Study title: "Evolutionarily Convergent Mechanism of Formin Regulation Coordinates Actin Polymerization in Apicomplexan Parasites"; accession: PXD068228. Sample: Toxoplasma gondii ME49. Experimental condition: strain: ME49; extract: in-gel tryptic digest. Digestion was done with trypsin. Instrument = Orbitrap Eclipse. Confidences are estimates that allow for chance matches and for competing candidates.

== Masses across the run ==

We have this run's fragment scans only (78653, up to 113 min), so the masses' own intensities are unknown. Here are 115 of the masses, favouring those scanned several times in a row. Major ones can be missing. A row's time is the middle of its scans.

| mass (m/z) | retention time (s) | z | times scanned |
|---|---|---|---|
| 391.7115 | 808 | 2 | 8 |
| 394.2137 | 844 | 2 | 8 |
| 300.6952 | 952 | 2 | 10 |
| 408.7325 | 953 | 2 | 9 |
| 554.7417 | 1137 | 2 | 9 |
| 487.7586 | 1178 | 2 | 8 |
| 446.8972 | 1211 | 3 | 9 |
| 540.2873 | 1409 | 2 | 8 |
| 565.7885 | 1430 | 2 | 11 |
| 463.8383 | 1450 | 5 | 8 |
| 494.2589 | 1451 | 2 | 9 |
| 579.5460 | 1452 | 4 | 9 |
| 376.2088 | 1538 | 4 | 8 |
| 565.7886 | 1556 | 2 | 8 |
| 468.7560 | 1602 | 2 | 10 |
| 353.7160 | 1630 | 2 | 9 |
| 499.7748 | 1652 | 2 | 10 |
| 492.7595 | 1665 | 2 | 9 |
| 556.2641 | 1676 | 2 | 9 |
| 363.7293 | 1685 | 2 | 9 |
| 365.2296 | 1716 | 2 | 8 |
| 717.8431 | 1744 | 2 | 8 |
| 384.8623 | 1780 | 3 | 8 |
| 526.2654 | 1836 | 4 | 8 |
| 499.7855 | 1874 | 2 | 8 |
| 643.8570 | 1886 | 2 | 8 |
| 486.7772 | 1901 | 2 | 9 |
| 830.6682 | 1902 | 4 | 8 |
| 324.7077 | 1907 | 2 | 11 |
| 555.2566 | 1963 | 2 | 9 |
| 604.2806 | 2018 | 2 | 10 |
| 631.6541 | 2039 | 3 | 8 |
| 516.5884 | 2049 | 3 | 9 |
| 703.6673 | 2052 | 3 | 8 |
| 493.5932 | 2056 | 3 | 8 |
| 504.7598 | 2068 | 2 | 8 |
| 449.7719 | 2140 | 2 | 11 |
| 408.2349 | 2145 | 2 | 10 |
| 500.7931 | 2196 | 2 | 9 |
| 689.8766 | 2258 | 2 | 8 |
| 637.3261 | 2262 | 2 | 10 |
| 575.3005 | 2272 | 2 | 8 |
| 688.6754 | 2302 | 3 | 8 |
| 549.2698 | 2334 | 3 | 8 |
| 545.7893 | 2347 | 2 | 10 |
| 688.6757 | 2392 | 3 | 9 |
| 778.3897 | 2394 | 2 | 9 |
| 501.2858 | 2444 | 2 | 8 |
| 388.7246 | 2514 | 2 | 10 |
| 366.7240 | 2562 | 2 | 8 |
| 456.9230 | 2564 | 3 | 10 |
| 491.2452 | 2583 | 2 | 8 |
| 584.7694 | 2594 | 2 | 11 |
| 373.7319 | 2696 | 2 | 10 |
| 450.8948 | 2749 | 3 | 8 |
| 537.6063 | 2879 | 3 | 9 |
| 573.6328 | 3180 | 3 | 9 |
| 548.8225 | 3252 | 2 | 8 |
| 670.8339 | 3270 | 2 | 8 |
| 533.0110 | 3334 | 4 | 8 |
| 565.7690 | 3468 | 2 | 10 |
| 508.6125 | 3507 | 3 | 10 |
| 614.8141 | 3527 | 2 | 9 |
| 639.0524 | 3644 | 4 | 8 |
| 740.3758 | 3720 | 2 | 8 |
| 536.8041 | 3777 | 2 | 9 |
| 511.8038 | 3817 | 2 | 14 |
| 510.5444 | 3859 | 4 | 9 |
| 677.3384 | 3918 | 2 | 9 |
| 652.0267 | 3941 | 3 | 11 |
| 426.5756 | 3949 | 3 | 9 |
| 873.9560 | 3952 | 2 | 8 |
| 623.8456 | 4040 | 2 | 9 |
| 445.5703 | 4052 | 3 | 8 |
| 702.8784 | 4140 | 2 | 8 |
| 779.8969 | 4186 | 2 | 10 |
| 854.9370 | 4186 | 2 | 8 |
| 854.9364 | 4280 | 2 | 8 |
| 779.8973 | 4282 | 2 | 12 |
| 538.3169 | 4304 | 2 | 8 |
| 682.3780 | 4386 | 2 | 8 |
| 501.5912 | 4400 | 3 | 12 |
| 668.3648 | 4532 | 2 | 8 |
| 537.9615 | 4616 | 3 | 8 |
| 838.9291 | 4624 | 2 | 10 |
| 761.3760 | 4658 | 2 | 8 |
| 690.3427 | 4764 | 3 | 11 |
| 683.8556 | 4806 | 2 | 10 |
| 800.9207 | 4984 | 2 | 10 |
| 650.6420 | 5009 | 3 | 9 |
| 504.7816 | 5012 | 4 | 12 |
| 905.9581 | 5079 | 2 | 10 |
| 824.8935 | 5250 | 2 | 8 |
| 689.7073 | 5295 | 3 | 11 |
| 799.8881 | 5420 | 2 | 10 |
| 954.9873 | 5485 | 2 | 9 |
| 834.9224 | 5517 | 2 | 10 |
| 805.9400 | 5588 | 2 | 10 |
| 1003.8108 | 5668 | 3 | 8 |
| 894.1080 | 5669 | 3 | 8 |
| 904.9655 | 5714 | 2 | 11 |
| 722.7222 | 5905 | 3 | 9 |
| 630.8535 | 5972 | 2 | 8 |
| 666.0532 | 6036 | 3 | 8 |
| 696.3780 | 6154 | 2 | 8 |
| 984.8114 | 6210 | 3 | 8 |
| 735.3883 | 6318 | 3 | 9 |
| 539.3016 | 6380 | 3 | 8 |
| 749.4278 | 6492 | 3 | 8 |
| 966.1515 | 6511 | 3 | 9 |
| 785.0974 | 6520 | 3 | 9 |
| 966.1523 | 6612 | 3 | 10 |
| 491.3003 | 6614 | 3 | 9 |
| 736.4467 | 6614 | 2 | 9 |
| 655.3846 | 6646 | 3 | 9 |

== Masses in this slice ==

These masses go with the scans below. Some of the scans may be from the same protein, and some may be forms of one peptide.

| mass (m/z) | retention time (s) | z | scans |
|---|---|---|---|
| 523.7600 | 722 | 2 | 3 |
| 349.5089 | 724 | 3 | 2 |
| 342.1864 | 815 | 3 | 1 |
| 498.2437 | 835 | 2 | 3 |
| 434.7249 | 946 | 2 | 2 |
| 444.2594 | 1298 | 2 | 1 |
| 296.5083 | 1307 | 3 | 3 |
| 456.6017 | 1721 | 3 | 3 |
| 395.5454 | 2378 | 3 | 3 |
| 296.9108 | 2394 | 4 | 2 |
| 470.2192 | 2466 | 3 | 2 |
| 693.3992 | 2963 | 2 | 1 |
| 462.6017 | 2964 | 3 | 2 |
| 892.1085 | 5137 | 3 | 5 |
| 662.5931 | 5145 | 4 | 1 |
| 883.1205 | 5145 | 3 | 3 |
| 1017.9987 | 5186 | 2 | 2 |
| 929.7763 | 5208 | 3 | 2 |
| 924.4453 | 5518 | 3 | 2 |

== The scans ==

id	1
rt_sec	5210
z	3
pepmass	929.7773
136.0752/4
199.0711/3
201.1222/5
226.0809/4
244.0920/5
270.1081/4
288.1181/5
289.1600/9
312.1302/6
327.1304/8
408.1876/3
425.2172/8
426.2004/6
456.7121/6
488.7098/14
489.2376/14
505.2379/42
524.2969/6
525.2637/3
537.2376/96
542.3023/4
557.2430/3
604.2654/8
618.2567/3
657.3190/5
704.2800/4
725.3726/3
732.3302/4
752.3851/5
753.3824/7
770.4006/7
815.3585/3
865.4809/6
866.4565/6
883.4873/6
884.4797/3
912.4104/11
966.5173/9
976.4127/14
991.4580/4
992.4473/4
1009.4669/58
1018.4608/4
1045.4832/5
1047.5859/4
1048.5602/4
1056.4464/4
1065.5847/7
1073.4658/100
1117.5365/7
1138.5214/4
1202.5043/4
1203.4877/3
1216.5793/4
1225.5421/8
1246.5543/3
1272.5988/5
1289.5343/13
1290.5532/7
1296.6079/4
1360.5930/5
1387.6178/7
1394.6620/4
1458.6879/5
Candidate sequences: {"ANGSIVDLLTVNETASEPPM[Oxidation]QDAENR": "high, 99%"}
Ions assigned:
289.1600  y2
489.2376  y4
604.2654  y5
732.3302  y6
976.4127  y8
488.7098  y8++
1073.4658  y9
537.2376  y9++
1202.5043  y10
1289.5343  y11
1360.5930  y12
1009.4669  y18++
542.3023  b6
657.3190  b7
770.4006  b8
883.4873  b9
815.3585  y7-CH4SO
912.4104  y8-CH4SO
456.7121  y8-CH4SO++
1056.4464  y9-NH3
505.2379  y9-CH4SO++
1225.5421  y11-CH4SO
226.0809  b3-NH3
312.1302  b4-H2O
425.2172  b5-H2O
426.2004  b5-NH3
525.2637  b6-NH3
752.3851  b8-H2O
753.3824  b8-NH3
865.4809  b9-H2O
866.4565  b9-NH3
966.5173  b10-H2O
1065.5847  b11-H2O
201.1222  int SI
244.0920  int NE
270.1081  int ASE-H2O
288.1181  int ASE

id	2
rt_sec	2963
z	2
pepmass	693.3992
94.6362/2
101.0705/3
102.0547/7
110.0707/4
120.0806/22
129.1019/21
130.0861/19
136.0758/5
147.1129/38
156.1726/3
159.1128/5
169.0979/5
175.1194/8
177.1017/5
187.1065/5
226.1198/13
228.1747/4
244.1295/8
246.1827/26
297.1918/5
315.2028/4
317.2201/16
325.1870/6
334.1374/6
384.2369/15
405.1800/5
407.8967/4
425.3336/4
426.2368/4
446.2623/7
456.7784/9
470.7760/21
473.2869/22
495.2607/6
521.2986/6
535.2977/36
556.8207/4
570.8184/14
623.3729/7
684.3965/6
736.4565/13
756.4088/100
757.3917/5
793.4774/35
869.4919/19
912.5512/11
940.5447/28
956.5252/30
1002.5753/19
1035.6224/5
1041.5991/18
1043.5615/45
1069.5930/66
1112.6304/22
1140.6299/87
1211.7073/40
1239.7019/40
Candidate sequences: {"LNRPAALGFEAVK": "high, 99%"}
Ions assigned:
147.1129  y1
246.1827  y2
317.2201  y3
446.2623  y4
1002.5753  y10
384.2369  b3
623.3729  b6
736.4565  b7
793.4774  b8
940.5447  b9
470.7760  b9++
1069.5930  b10
535.2977  b10++
1140.6299  b11
570.8184  b11++
1239.7019  b12
129.1019  y1-H2O
130.0861  y1-NH3
228.1747  y2-H2O
912.5512  a9
1041.5991  a10
1112.6304  a11
1211.7073  a12
684.3965  p-H2O++
169.0979  int PA
405.1800  int GFEA
102.0547  imm E
120.0806  imm F
Probable second peptide in the scan: VGSVSSLPADGLQR, charge 2, m/z 693.37; its peaks: y1 175.1194, b3 244.1295, y4 473.2869, y7 756.4088, y8 869.4919, y9 956.5252, y10 1043.5615

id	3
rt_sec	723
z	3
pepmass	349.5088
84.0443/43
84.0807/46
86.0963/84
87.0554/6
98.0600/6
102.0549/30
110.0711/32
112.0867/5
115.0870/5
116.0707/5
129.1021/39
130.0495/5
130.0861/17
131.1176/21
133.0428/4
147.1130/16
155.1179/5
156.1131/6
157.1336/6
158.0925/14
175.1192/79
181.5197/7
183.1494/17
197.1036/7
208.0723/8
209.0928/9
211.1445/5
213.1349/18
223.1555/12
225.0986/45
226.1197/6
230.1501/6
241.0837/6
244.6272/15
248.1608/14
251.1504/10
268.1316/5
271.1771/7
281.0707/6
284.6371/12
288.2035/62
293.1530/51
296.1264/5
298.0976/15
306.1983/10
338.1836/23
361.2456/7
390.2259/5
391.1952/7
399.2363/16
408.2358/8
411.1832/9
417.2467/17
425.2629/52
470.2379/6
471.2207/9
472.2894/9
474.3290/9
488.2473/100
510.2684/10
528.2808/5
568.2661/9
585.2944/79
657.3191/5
Candidate sequences: {"NKEEEELR": "fairly high, 90%"}
Ions assigned:
175.1192  y1
288.2035  y2
417.2467  y3
158.0925  y1-NH3
271.1771  y2-NH3
399.2363  y3-H2O
528.2808  y4-H2O
657.3191  y5-H2O
226.1197  b2-NH3
87.0554  a1
84.0443  imm E-H2O
84.0807  imm K-NH3
86.0963  imm L/I
102.0549  imm E
112.0867  imm R-NH3

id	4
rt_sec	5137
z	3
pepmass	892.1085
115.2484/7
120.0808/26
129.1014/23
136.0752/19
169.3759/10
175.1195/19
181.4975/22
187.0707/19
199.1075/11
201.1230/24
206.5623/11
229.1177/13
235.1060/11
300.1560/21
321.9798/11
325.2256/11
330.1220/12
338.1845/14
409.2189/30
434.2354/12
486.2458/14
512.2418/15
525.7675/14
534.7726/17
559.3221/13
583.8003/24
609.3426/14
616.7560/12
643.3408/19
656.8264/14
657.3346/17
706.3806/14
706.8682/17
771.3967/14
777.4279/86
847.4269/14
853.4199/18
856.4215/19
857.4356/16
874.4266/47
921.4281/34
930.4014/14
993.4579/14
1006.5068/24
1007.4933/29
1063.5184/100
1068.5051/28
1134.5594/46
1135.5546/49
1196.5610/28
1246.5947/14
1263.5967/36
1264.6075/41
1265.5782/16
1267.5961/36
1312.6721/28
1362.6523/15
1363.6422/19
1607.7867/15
Candidate sequences: {"GEEPVKFSPPPFVEAGDNPASIAYR": "high, 99%"}
Ions assigned:
175.1195  y1
338.1845  y2
409.2189  y3
609.3426  y5
777.4279  y7
1006.5068  y9
1063.5184  y10
1134.5594  y11
1263.5967  y12
1362.6523  y13
187.0707  b2
512.2418  b5
874.4266  b8
486.2458  b9++
534.7726  b10++
1312.6721  b12
656.8264  b12++
706.3806  b13++
1246.5947  y12-NH3
856.4215  b8-H2O
525.7675  b10-H2O++
1068.5051  b21-NH3++
201.1230  int SI
229.1177  int VE
235.1060  int FS
300.1560  int VEA
325.2256  int PVK
559.3221  int PVKFS
120.0808  imm F
136.0752  imm Y
1135.5546  y11 13C
1264.6075  y12 13C

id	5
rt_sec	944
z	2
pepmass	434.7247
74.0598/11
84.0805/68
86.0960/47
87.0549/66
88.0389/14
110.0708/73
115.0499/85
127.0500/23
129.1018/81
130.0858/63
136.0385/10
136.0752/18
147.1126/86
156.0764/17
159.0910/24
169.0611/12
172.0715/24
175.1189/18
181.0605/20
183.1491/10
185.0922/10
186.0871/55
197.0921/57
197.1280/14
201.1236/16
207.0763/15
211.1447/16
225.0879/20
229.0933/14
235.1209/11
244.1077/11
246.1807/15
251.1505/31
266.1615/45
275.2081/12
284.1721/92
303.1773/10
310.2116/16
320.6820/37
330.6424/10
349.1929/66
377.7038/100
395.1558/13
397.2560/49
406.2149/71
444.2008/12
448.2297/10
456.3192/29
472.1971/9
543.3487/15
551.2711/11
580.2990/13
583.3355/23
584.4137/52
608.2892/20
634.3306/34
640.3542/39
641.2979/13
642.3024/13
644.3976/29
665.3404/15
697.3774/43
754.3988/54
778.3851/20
Candidate sequences: {"GGGGGWLHK": "high, 99%"}
Ions assigned:
147.1126  y1
284.1721  y2
397.2560  y3
583.3355  y4
640.3542  y5
320.6820  y5++
697.3774  y6
349.1929  y6++
754.3988  y7
377.7038  y7++
406.2149  y8++
115.0499  b2
172.0715  b3
229.0933  b4
472.1971  b6
129.1018  y1-H2O
130.0858  y1-NH3
266.1615  y2-H2O
87.0549  a2
444.2008  a6
244.1077  int GW
251.1505  int LH
84.0805  imm K-NH3
86.0960  imm L/I
110.0708  imm H
159.0910  imm W

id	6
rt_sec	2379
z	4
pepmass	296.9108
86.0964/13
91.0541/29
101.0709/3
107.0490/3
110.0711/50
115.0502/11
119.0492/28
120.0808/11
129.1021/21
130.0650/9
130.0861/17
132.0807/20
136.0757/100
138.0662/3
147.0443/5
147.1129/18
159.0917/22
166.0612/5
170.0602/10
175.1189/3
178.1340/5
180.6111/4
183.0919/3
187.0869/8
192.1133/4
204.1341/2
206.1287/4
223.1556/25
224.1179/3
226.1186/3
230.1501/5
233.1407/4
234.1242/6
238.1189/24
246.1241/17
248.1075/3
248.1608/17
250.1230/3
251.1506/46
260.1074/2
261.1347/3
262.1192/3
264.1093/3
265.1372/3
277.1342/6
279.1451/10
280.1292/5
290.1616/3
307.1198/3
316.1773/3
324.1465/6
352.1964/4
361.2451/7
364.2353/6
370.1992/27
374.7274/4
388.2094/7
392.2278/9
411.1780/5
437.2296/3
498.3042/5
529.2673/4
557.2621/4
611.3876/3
Candidate sequences: {"YSWHLHLTK": "high, 99%"}
Ions assigned:
147.1129  y1
248.1608  y2
361.2451  y3
498.3042  y4
611.3876  y5
374.7274  y6++
129.1021  y1-H2O
130.0861  y1-NH3
230.1501  y2-H2O
352.1964  int HLT
364.2353  int LHL
388.2094  int HLH
411.1780  int SWH
437.2296  int WHL
86.0964  imm L/I
110.0711  imm H
136.0757  imm Y
159.0917  imm W

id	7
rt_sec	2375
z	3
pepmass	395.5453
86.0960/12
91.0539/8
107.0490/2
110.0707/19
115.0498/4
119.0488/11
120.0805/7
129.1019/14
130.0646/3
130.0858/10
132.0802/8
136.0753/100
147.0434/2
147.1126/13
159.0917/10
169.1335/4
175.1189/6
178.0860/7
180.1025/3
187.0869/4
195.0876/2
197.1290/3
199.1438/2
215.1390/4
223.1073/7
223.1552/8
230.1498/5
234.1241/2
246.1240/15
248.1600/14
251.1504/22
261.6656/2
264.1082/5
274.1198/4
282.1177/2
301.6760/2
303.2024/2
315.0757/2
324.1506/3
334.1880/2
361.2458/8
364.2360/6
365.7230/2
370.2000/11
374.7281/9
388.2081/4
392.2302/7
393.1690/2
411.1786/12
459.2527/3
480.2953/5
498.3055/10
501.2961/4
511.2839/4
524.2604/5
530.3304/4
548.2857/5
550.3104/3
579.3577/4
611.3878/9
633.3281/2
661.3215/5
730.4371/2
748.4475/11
Same neutral mass as scan 6, at another charge and at about the same time. Shared peaks include that scan's y1, y2, y3, y4, y5 and y6++.
Candidate sequences: {"YSWHLHLTK": "high, 99%"}
Ions assigned:
147.1126  y1
248.1600  y2
361.2458  y3
498.3055  y4
611.3878  y5
748.4475  y6
374.7281  y6++
511.2839  y8++
129.1019  y1-H2O
130.0858  y1-NH3
230.1498  y2-H2O
480.2953  y4-H2O
730.4371  y6-H2O
365.7230  y6-H2O++
459.2527  y7-NH3++
223.1073  a2
197.1290  int LT-H2O
215.1390  int LT
223.1552  int HL-CO
246.1240  int SW-CO
251.1504  int HL
274.1198  int SW
364.2360  int LHL
388.2081  int HLH
393.1690  int SWH-H2O
411.1786  int SWH
501.2961  int HLHL
524.2604  int SWHL
86.0960  imm L/I
110.0707  imm H
136.0753  imm Y
159.0917  imm W

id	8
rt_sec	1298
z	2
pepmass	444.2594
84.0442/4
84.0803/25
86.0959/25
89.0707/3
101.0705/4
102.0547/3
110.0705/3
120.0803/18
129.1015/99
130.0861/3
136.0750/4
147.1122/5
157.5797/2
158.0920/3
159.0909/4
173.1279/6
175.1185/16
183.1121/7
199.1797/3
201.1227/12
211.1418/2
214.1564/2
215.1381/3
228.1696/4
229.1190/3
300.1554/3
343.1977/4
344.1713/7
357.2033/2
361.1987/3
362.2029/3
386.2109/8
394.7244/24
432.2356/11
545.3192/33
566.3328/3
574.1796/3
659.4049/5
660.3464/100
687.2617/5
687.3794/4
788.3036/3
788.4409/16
Candidate sequences: {"VKDLAWR": "high, 99%"}
Ions assigned:
175.1185  y1
361.1987  y2
432.2356  y3
545.3192  y4
660.3464  y5
788.4409  y6
394.7244  y6++
228.1696  b2
343.1977  b3
357.2033  b6++
158.0920  y1-NH3
344.1713  y2-NH3
386.2109  y6-NH3++
211.1418  b2-NH3
201.1227  int DL-CO
229.1190  int DL
300.1554  int DLA
84.0803  imm K-NH3
86.0959  imm L/I
159.0909  imm W

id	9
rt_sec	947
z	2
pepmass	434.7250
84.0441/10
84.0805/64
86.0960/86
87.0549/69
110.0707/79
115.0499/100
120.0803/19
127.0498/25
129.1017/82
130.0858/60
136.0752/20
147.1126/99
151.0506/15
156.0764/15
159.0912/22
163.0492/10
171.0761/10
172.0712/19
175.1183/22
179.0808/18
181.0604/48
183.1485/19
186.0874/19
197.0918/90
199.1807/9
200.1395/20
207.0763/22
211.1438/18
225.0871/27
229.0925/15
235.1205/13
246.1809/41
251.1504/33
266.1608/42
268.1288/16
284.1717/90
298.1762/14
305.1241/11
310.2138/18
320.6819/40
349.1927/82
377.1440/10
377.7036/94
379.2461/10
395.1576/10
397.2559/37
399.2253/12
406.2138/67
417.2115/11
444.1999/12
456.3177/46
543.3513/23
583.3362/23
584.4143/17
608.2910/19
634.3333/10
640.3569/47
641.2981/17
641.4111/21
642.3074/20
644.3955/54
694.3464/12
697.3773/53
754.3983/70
The same precursor as scan 5 and at about the same time. Shared peaks include that scan's y4, y5, y5++, y6, y6++, y7, y7++ and y8++.
Candidate sequences: {"GGGGGWLHK": "high, 99%"}
Ions assigned:
147.1126  y1
284.1717  y2
397.2559  y3
583.3362  y4
640.3569  y5
320.6819  y5++
697.3773  y6
349.1927  y6++
754.3983  y7
377.7036  y7++
406.2138  y8++
115.0499  b2
172.0712  b3
229.0925  b4
129.1017  y1-H2O
130.0858  y1-NH3
266.1608  y2-H2O
379.2461  y3-H2O
87.0549  a2
251.1504  int LH
84.0805  imm K-NH3
86.0960  imm L/I
110.0707  imm H
159.0912  imm W

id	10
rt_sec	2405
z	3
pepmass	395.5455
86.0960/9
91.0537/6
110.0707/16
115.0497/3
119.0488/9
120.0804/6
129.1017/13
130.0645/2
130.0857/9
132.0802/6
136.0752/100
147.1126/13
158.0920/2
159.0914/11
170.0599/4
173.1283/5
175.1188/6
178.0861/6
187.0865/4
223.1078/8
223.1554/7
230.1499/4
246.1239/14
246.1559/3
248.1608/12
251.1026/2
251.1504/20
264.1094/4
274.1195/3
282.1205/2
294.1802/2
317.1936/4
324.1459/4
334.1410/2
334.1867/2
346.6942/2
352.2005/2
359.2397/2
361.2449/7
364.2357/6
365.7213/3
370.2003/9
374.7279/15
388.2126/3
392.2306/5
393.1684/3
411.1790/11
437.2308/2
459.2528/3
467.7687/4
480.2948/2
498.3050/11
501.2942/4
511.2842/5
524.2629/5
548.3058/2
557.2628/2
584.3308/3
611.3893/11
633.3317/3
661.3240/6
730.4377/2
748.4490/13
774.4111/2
Same neutral mass as scan 6, at another charge and at about the same time. Shared peaks include that scan's y1, y2, y3, y4, y5 and y6++.
Candidate sequences: {"YSWHLHLTK": "high, 99%"}
Ions assigned:
147.1126  y1
248.1608  y2
361.2449  y3
498.3050  y4
611.3893  y5
748.4490  y6
374.7279  y6++
467.7687  y7++
511.2842  y8++
251.1026  b2
129.1017  y1-H2O
130.0857  y1-NH3
230.1499  y2-H2O
480.2948  y4-H2O
730.4377  y6-H2O
365.7213  y6-H2O++
459.2528  y7-NH3++
223.1078  a2
223.1554  int HL-CO
246.1239  int SW-CO
251.1504  int HL
274.1195  int SW
324.1459  int WH
334.1867  int HLT-H2O
352.2005  int HLT
364.2357  int LHL
388.2126  int HLH
393.1684  int SWH-H2O
411.1790  int SWH
437.2308  int WHL
501.2942  int HLHL
524.2629  int SWHL
86.0960  imm L/I
110.0707  imm H
136.0752  imm Y
159.0914  imm W

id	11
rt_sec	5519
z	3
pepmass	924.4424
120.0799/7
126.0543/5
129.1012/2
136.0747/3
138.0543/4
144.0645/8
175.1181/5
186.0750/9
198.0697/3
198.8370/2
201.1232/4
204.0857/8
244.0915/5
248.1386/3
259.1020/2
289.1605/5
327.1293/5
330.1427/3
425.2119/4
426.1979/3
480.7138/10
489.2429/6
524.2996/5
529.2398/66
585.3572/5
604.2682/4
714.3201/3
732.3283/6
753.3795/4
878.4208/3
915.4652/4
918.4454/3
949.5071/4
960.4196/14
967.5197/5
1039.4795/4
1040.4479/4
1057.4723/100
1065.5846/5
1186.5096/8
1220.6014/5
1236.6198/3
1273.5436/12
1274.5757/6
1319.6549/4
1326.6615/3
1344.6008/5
Against scan 1, this peptide measures about 16.00 Da lighter. The peaks in common include scan 1's y2, y4, y5 and y6. Moved by the same mass, divided by the ion's charge: that scan's y8 to 960.4196, y8++ to 480.7138, y9 to 1057.4723, y9++ to 529.2398, y10 to 1186.5096.
Candidate sequences: {"ANGSIVDLLTVNETASEPPMQDAENR": "fairly high, 90%"}
Ions assigned:
175.1181  y1
289.1605  y2
489.2429  y4
604.2682  y5
732.3283  y6
960.4196  y8
480.7138  y8++
1057.4723  y9
529.2398  y9++
1186.5096  y10
1273.5436  y11
1344.6008  y12
330.1427  b4
714.3201  y6-H2O
1040.4479  y9-NH3
425.2119  b5-H2O
426.1979  b5-NH3
753.3795  b8-NH3
967.5197  b10-NH3
1065.5846  b11-H2O
918.4454  p-H2O+++
201.1232  int SI
244.0915  int NE
259.1020  int NGS

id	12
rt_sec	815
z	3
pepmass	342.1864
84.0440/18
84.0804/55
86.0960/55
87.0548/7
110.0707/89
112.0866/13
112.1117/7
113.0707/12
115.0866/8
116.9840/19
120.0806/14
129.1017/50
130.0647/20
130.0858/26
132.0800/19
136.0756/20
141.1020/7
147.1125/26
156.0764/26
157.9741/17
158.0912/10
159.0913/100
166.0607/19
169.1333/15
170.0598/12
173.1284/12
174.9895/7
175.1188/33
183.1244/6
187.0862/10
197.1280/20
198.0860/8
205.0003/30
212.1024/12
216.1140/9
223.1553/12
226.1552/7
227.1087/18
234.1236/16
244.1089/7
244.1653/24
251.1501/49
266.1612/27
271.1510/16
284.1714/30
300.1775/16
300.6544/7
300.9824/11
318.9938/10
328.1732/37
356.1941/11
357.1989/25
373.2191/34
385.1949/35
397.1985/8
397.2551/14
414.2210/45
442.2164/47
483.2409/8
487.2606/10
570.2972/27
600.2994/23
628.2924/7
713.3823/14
Compared with scan 9, the neutral mass is about 156.10 Da heavier. Shared peaks include that scan's y1, y2 and y3. Moved by the same mass: that scan's b2 to 271.1510 (b3 here), b3 to 328.1732 (b4 here), b4 to 385.1949 (b5 here).
Candidate sequences: {"RGGGGGWLHK": "high, 99%"}
Ions assigned:
147.1125  y1
284.1714  y2
397.2551  y3
271.1510  b3
328.1732  b4
385.1949  b5
442.2164  b6
628.2924  b7
129.1017  y1-H2O
130.0858  y1-NH3
266.1612  y2-H2O
156.0764  b4-NH3++
300.1775  a4
357.1989  a5
414.2210  a6
600.2994  a7
84.0804  imm K-NH3
86.0960  imm L/I
110.0707  imm H
112.0866  imm R-NH3
159.0913  imm W

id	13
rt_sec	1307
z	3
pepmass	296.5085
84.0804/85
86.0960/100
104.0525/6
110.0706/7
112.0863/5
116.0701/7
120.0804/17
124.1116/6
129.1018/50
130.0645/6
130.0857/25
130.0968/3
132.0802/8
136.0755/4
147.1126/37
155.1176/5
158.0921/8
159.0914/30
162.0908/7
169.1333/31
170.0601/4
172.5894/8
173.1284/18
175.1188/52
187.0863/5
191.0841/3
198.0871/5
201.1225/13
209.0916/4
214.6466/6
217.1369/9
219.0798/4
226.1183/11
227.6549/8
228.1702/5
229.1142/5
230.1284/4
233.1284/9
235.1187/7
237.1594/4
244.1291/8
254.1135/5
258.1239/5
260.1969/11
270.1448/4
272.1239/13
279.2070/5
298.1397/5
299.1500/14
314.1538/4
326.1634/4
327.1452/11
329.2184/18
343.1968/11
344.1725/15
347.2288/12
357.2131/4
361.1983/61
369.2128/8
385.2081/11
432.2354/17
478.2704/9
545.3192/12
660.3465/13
Same neutral mass as scan 8, in a different charge state and at about the same time. The peaks in common include scan 8's b2, b3, y1, y2, y3, y4 and y5.
Candidate sequences: {"VKDLAWR": "high, 98%"}
Ions assigned:
175.1188  y1
361.1983  y2
432.2354  y3
545.3192  y4
660.3465  y5
228.1702  b2
343.1968  b3
158.0921  y1-NH3
344.1725  y2-NH3
172.5894  y2-NH3++
357.2131  int KDL
84.0804  imm K-NH3
86.0960  imm L/I
112.0863  imm R-NH3
159.0914  imm W

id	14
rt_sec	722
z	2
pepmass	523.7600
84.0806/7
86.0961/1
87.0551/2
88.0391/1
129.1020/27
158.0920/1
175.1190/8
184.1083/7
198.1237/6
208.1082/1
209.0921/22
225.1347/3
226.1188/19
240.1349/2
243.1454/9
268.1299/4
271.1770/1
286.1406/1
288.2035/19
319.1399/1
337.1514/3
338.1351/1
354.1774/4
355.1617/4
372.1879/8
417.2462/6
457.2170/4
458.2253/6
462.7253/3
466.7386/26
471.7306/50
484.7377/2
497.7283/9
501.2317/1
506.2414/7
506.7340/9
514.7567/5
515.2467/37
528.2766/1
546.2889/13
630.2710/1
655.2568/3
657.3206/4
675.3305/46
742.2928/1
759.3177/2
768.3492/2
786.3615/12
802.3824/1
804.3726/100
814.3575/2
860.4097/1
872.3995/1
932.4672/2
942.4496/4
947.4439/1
Same neutral mass as scan 3, in a different charge state and at about the same time. The peaks in common include that scan's y1, y2 and y3.
Candidate sequences: {"NKEEEELR": "high, 99%"}
Ions assigned:
175.1190  y1
288.2035  y2
417.2462  y3
546.2889  y4
675.3305  y5
804.3726  y6
932.4672  y7
466.7386  y7++
243.1454  b2
372.1879  b3
501.2317  b4
630.2710  b5
759.3177  b6
872.3995  b7
158.0920  y1-NH3
271.1770  y2-NH3
528.2766  y4-H2O
657.3206  y5-H2O
786.3615  y6-H2O
458.2253  y7-NH3++
225.1347  b2-H2O
226.1188  b2-NH3
354.1774  b3-H2O
355.1617  b3-NH3
742.2928  b6-NH3
87.0551  a1
514.7567  p-H2O++
515.2467  p-NH3++
84.0806  imm K-NH3
86.0961  imm L/I

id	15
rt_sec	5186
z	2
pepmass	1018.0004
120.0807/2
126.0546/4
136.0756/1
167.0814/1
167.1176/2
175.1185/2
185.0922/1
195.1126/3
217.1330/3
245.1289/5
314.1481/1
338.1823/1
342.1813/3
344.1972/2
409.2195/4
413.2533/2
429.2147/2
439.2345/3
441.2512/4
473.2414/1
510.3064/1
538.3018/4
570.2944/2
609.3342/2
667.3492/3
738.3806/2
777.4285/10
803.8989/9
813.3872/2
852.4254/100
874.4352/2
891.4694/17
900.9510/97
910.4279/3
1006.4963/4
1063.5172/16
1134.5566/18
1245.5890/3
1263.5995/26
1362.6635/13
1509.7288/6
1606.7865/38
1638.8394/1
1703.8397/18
Compared with scan 4, this peptide measures about 639.32 Da lighter. Shared peaks include that scan's y3, y5, y7, y9, y10, y11, y12 and y13.
Candidate sequences: {"FSPPPFVEAGDNPASIAYR": "high, 99%"}
Ions assigned:
175.1185  y1
338.1823  y2
409.2195  y3
609.3342  y5
777.4285  y7
891.4694  y8
1006.4963  y9
1063.5172  y10
1134.5566  y11
1263.5995  y12
1362.6635  y13
1509.7288  y14
1606.7865  y15
803.8989  y15++
1703.8397  y16
852.4254  y16++
900.9510  y17++
429.2147  b4
874.4352  y8-NH3
1245.5890  y12-H2O
314.1481  b3-H2O
167.0814  int SP-H2O
167.1176  int PP-CO
185.0922  int SP
195.1126  int PP
217.1330  int PF-CO
245.1289  int PF
342.1813  int PPF
344.1972  int PFV
439.2345  int PPPF
441.2512  int PPFV
473.2414  int PFVE
538.3018  int PPPFV
570.2944  int PPFVE
667.3492  int PPPFVE
120.0807  imm F
136.0756  imm Y

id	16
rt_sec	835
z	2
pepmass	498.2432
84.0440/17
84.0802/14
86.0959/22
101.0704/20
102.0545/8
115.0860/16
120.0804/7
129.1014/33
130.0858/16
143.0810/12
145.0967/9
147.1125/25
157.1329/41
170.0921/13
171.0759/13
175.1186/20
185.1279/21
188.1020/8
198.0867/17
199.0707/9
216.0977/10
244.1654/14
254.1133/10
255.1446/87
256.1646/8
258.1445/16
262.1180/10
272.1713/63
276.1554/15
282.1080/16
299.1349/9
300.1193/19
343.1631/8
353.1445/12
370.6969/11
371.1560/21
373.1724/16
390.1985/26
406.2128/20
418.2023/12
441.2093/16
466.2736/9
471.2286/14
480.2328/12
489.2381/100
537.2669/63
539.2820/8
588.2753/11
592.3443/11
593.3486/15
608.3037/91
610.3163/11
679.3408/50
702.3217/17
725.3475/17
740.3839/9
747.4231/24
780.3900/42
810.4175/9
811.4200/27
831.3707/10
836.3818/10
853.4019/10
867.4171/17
Candidate sequences: {"QSTAAFNEK": "high, 99%"}
Ions assigned:
147.1125  y1
276.1554  y2
390.1985  y3
537.2669  y4
608.3037  y5
679.3408  y6
780.3900  y7
867.4171  y8
216.0977  b2
129.1014  y1-H2O
130.0858  y1-NH3
258.1445  y2-H2O
373.1724  y3-NH3
198.0867  b2-H2O
199.0707  b2-NH3
299.1349  b3-H2O
300.1193  b3-NH3
371.1560  b4-NH3
441.2093  b5-H2O
588.2753  b6-H2O
702.3217  b7-H2O
831.3707  b8-H2O
101.0704  a1
188.1020  a2
489.2381  p-H2O++
115.0860  int AA-CO
143.0810  int AA
262.1180  int FN
84.0440  imm E-H2O
84.0802  imm K-NH3
102.0545  imm E
120.0804  imm F

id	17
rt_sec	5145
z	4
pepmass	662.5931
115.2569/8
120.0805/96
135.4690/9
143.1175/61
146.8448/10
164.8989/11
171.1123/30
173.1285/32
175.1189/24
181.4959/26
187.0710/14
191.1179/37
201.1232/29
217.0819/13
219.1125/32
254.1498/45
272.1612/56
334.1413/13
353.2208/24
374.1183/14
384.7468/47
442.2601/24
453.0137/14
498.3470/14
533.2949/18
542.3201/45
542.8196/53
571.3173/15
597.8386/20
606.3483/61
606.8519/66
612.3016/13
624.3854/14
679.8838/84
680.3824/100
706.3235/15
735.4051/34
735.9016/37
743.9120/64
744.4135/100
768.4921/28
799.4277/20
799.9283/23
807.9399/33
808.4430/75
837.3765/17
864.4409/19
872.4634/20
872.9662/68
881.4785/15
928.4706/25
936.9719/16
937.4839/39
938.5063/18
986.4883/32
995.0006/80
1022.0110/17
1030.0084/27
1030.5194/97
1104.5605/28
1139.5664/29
Candidate sequences: {"GITVAFADEEQQFQTVDNRPLLR": "high, 99%"}
Ions assigned:
175.1189  y1
498.3470  y4
768.4921  y6
384.7468  y6++
542.3201  y9++
606.3483  y10++
679.8838  y11++
743.9120  y12++
807.9399  y13++
872.4634  y14++
936.9719  y15++
1030.0084  y17++
171.1123  b2
272.1612  b3
442.2601  b5
597.8386  y10-NH3++
735.4051  y12-NH3++
799.4277  y13-NH3++
928.4706  y15-NH3++
254.1498  b3-H2O
353.2208  b4-H2O
571.3173  b6-H2O
143.1175  a2
173.1285  int TV-CO
187.0710  int AD
191.1179  int AF-CO
201.1232  int TV
219.1125  int AF
334.1413  int FAD
374.1183  int DEE
120.0805  imm F
542.8196  y9++ 13C
606.8519  y10++ 13C
680.3824  y11++ 13C
735.9016  y12-NH3++ 13C
744.4135  y12++ 13C
799.9283  y13-NH3++ 13C

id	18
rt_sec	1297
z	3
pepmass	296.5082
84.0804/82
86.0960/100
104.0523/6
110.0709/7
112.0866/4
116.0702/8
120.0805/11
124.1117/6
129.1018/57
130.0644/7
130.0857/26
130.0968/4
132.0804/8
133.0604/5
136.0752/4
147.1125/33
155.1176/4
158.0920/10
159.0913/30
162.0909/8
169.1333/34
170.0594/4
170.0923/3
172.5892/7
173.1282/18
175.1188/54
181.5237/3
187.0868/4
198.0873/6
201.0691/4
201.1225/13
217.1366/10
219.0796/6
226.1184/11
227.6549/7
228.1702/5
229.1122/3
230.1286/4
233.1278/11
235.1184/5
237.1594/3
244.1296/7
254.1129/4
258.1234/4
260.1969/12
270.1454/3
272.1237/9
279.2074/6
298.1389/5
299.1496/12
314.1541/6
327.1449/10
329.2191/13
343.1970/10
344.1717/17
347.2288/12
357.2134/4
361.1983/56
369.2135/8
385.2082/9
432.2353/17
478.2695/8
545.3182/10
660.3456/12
The same precursor as scan 13 and at about the same time. The peaks in common include scan 13's b2, b3, y1, y2, y3, y4 and y5.
Candidate sequences: {"VKDLAWR": "high, 98%"}
Ions assigned:
175.1188  y1
361.1983  y2
432.2353  y3
545.3182  y4
660.3456  y5
228.1702  b2
343.1970  b3
158.0920  y1-NH3
344.1717  y2-NH3
172.5892  y2-NH3++
357.2134  int KDL
84.0804  imm K-NH3
86.0960  imm L/I
112.0866  imm R-NH3
159.0913  imm W

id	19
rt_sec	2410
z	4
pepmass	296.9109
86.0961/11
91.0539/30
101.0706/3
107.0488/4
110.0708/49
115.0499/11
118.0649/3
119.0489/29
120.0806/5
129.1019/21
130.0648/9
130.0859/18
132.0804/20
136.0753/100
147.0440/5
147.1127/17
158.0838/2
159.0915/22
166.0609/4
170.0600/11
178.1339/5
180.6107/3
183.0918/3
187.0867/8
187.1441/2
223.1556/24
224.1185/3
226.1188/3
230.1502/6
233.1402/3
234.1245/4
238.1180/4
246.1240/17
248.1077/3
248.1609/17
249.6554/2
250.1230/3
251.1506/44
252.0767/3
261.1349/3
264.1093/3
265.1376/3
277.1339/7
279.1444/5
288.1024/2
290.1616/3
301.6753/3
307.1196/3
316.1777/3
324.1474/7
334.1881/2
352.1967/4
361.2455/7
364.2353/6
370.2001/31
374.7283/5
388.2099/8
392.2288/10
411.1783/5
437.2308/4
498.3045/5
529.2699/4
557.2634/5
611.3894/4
Same neutral mass as scan 10, in a different charge state and at about the same time. The peaks in common include that scan's y1, y2, y3, y4, y5 and y6++.
Candidate sequences: {"YSWHLHLTK": "high, 99%"}
Ions assigned:
147.1127  y1
248.1609  y2
361.2455  y3
498.3045  y4
249.6554  y4++
611.3894  y5
374.7283  y6++
129.1019  y1-H2O
130.0859  y1-NH3
230.1502  y2-H2O
334.1881  int HLT-H2O
352.1967  int HLT
364.2353  int LHL
388.2099  int HLH
411.1783  int SWH
437.2308  int WHL
86.0961  imm L/I
110.0708  imm H
136.0753  imm Y
159.0915  imm W

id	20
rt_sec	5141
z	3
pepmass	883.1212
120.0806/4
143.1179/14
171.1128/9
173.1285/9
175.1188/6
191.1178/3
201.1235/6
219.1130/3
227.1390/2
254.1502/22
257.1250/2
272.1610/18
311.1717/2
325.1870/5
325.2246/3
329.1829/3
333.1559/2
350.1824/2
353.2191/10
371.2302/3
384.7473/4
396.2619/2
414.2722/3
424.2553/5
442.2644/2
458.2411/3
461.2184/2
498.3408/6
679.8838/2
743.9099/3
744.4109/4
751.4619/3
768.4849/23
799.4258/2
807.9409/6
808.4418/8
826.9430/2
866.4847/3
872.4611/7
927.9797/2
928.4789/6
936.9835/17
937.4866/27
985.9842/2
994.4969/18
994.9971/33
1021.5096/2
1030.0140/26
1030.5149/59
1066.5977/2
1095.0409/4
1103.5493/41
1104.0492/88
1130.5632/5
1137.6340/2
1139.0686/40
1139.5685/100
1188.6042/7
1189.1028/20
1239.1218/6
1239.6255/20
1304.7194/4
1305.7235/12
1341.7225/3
The same neutral mass as scan 17, in a different charge state and at about the same time. Shared peaks include that scan's y6, y6++, y11++, y12++, y13++, y14++, y15++ and y17++.
Candidate sequences: {"GITVAFADEEQQFQTVDNRPLLR": "high, 99%"}
Ions assigned:
175.1188  y1
498.3408  y4
768.4849  y6
384.7473  y6++
679.8838  y11++
743.9099  y12++
807.9409  y13++
872.4611  y14++
936.9835  y15++
994.4969  y16++
1030.0140  y17++
1103.5493  y18++
1139.0686  y19++
1188.6042  y20++
1239.1218  y21++
171.1128  b2
272.1610  b3
371.2302  b4
442.2644  b5
751.4619  y6-NH3
866.4847  y7-NH3
1066.5977  y9-NH3
1341.7225  y11-NH3
799.4258  y13-NH3++
927.9797  y15-H2O++
928.4789  y15-NH3++
985.9842  y16-NH3++
1021.5096  y17-NH3++
1095.0409  y18-NH3++
1130.5632  y19-NH3++
254.1502  b3-H2O
353.2191  b4-H2O
424.2553  b5-H2O
143.1179  a2
414.2722  a5
173.1285  int TV-CO
191.1178  int AF-CO
201.1235  int TV
219.1130  int AF
257.1250  int QQ
311.1717  int QTV-H2O
329.1829  int QTV
120.0806  imm F
744.4109  y12++ 13C
808.4418  y13++ 13C
937.4866  y15++ 13C
994.9971  y16++ 13C
1030.5149  y17++ 13C
1104.0492  y18++ 13C
1139.5685  y19++ 13C
1189.1028  y20++ 13C

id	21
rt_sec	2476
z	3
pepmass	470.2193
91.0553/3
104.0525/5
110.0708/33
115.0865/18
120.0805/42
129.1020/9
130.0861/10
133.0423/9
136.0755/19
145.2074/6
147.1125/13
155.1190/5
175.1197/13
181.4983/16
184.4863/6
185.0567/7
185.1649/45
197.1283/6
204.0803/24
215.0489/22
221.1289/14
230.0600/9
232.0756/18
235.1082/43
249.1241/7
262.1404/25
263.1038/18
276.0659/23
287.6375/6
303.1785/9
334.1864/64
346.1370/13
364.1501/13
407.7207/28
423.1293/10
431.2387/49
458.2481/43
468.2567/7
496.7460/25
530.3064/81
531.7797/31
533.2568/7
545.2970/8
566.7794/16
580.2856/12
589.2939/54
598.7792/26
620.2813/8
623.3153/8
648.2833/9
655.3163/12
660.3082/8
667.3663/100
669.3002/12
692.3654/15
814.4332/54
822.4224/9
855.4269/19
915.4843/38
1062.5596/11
Candidate sequences: {"AC[Carbamidomethyl]DFTFHVQQR": "high, 99%"}
Ions assigned:
175.1197  y1
303.1785  y2
431.2387  y3
530.3064  y4
667.3663  y5
334.1864  y5++
814.4332  y6
407.7207  y6++
915.4843  y7
458.2481  y7++
1062.5596  y8
531.7797  y8++
589.2939  y9++
232.0756  b2
580.2856  y9-H2O++
660.3082  y10-H2O++
204.0803  a2
221.1289  int FT-CO
235.1082  int DF-CO
249.1241  int FT
263.1038  int DF
276.0659  int C[Carbamidomethyl]D
364.1501  int DFT
533.2568  int FTFH
110.0708  imm H
120.0805  imm F
133.0423  imm C(cam)

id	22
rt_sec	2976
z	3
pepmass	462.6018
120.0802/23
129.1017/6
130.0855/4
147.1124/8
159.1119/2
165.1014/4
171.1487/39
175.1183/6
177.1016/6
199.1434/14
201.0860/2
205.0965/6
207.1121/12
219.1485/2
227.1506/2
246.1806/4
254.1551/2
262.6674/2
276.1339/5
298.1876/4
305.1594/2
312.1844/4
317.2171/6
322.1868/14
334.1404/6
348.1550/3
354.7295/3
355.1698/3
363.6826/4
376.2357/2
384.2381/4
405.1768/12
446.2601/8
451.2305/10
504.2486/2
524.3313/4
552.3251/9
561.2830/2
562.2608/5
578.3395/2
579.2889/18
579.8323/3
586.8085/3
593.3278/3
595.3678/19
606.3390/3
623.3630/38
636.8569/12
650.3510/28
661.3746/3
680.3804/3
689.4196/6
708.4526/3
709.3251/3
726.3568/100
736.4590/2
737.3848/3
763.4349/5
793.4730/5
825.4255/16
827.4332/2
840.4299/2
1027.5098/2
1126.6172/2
The same neutral mass as scan 2, at another charge and at about the same time. The peaks in common include that scan's b3, b6, b8, y1, y2, y3 and y4.
Candidate sequences: {"LNRPAALGFEAVK": "high, 99%"}
Ions assigned:
147.1124  y1
246.1806  y2
317.2171  y3
159.1119  y3++
446.2601  y4
593.3278  y5
650.3510  y6
763.4349  y7
579.8323  y11++
636.8569  y12++
384.2381  b3
552.3251  b5
623.3630  b6
312.1844  b6++
793.4730  b8
129.1017  y1-H2O
130.0855  y1-NH3
606.3390  b6-NH3
524.3313  a5
595.3678  a6
334.1404  int GFE
348.1550  int FEA
405.1768  int GFEA
120.0802  imm F

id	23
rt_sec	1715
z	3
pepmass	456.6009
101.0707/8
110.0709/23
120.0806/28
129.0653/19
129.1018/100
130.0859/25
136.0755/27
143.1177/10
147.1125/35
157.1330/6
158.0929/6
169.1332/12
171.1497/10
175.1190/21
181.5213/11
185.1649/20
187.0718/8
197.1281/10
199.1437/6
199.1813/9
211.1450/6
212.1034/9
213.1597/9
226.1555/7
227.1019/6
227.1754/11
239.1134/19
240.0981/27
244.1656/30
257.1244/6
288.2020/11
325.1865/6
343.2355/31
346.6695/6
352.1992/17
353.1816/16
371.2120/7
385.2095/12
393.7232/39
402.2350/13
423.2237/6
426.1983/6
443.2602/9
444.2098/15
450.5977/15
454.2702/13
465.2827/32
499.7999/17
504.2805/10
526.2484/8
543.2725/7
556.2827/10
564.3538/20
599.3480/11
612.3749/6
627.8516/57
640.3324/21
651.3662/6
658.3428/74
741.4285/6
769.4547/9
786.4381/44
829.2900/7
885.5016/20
Candidate sequences: {"QQLLVKGEEPVK": "high, 98%"}
Ions assigned:
147.1125  y1
343.2355  y3
658.3428  y6
786.4381  y7
393.7232  y7++
885.5016  y8
443.2602  y8++
499.7999  y9++
257.1244  b2
129.1018  y1-H2O
130.0859  y1-NH3
454.2702  y4-H2O
640.3324  y6-H2O
385.2095  y7-NH3++
239.1134  b2-H2O
240.0981  b2-NH3
352.1992  b3-H2O
353.1816  b3-NH3
465.2827  b4-H2O
564.3538  b5-H2O
504.2805  b9-H2O++
101.0707  a1
450.5977  p-H2O+++
169.1332  int PV-CO
185.1649  int LV-CO
187.0718  int GE
197.1281  int PV
199.1813  int LL-CO
213.1597  int LV
227.1019  int EP
227.1754  int LL
444.2098  int KGEE

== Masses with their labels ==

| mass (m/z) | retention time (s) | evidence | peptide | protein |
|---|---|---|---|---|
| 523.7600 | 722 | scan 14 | NKEEEELR | Eukaryotic translation initiation factor 3 subunit 7, putative (A0A125YUR1) |
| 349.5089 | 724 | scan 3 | NKEEEELR | Eukaryotic translation initiation factor 3 subunit 7, putative (A0A125YUR1) |
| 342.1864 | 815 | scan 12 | RGGGGGWLHK | Eukaryotic translation initiation factor 3 subunit 7, putative (A0A125YUR1) |
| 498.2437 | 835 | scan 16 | QSTAAFNEK | Eukaryotic translation initiation factor 3 subunit 7, putative (A0A125YUR1) |
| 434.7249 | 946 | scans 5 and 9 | GGGGGWLHK | Eukaryotic translation initiation factor 3 subunit 7, putative (A0A125YUR1) |
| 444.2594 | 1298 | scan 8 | VKDLAWR | Eukaryotic translation initiation factor 3 subunit 7, putative (A0A125YUR1) |
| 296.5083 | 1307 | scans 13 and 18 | VKDLAWR | Eukaryotic translation initiation factor 3 subunit 7, putative (A0A125YUR1) |
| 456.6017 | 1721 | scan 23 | QQLLVKGEEPVK | Eukaryotic translation initiation factor 3 subunit 7, putative (A0A125YUR1) |
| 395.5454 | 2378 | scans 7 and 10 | YSWHLHLTK | Eukaryotic translation initiation factor 3 subunit 7, putative (A0A125YUR1) |
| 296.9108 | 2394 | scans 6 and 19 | YSWHLHLTK | Eukaryotic translation initiation factor 3 subunit 7, putative (A0A125YUR1) |
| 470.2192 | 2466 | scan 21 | AC[Carbamidomethyl]DFTFHVQQR | Eukaryotic translation initiation factor 3 subunit 7, putative (A0A125YUR1) |
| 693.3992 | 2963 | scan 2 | LNRPAALGFEAVK | Eukaryotic translation initiation factor 3 subunit 7, putative (A0A125YUR1) |
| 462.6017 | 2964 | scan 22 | LNRPAALGFEAVK | Eukaryotic translation initiation factor 3 subunit 7, putative (A0A125YUR1) |
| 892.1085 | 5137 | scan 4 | GEEPVKFSPPPFVEAGDNPASIAYR | Eukaryotic translation initiation factor 3 subunit 7, putative (A0A125YUR1) |
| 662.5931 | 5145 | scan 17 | GITVAFADEEQQFQTVDNRPLLR | Eukaryotic translation initiation factor 3 subunit 7, putative (A0A125YUR1) |
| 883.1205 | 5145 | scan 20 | GITVAFADEEQQFQTVDNRPLLR | Eukaryotic translation initiation factor 3 subunit 7, putative (A0A125YUR1) |
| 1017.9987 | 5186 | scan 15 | FSPPPFVEAGDNPASIAYR | Eukaryotic translation initiation factor 3 subunit 7, putative (A0A125YUR1) |
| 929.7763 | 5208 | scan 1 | ANGSIVDLLTVNETASEPPM[Oxidation]QDAENR | Eukaryotic translation initiation factor 3 subunit 7, putative (A0A125YUR1) |
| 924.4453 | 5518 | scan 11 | ANGSIVDLLTVNETASEPPMQDAENR | Eukaryotic translation initiation factor 3 subunit 7, putative (A0A125YUR1) |

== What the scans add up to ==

- Scans 1, 2, 3, 4, 5, 6, 7, 8, 9, 10, 11, 12, 13, 14, 15, 16, 17, 18, 19, 20, 21, 22 and 23: 13 peptides of Eukaryotic translation initiation factor 3 subunit 7, putative (TGME49_317720, A0A125YUR1). These scans cover residues 68-78, 87-119, 126-142, 206-212, 284-292, 302-340 and 347-377 of its 609 residues.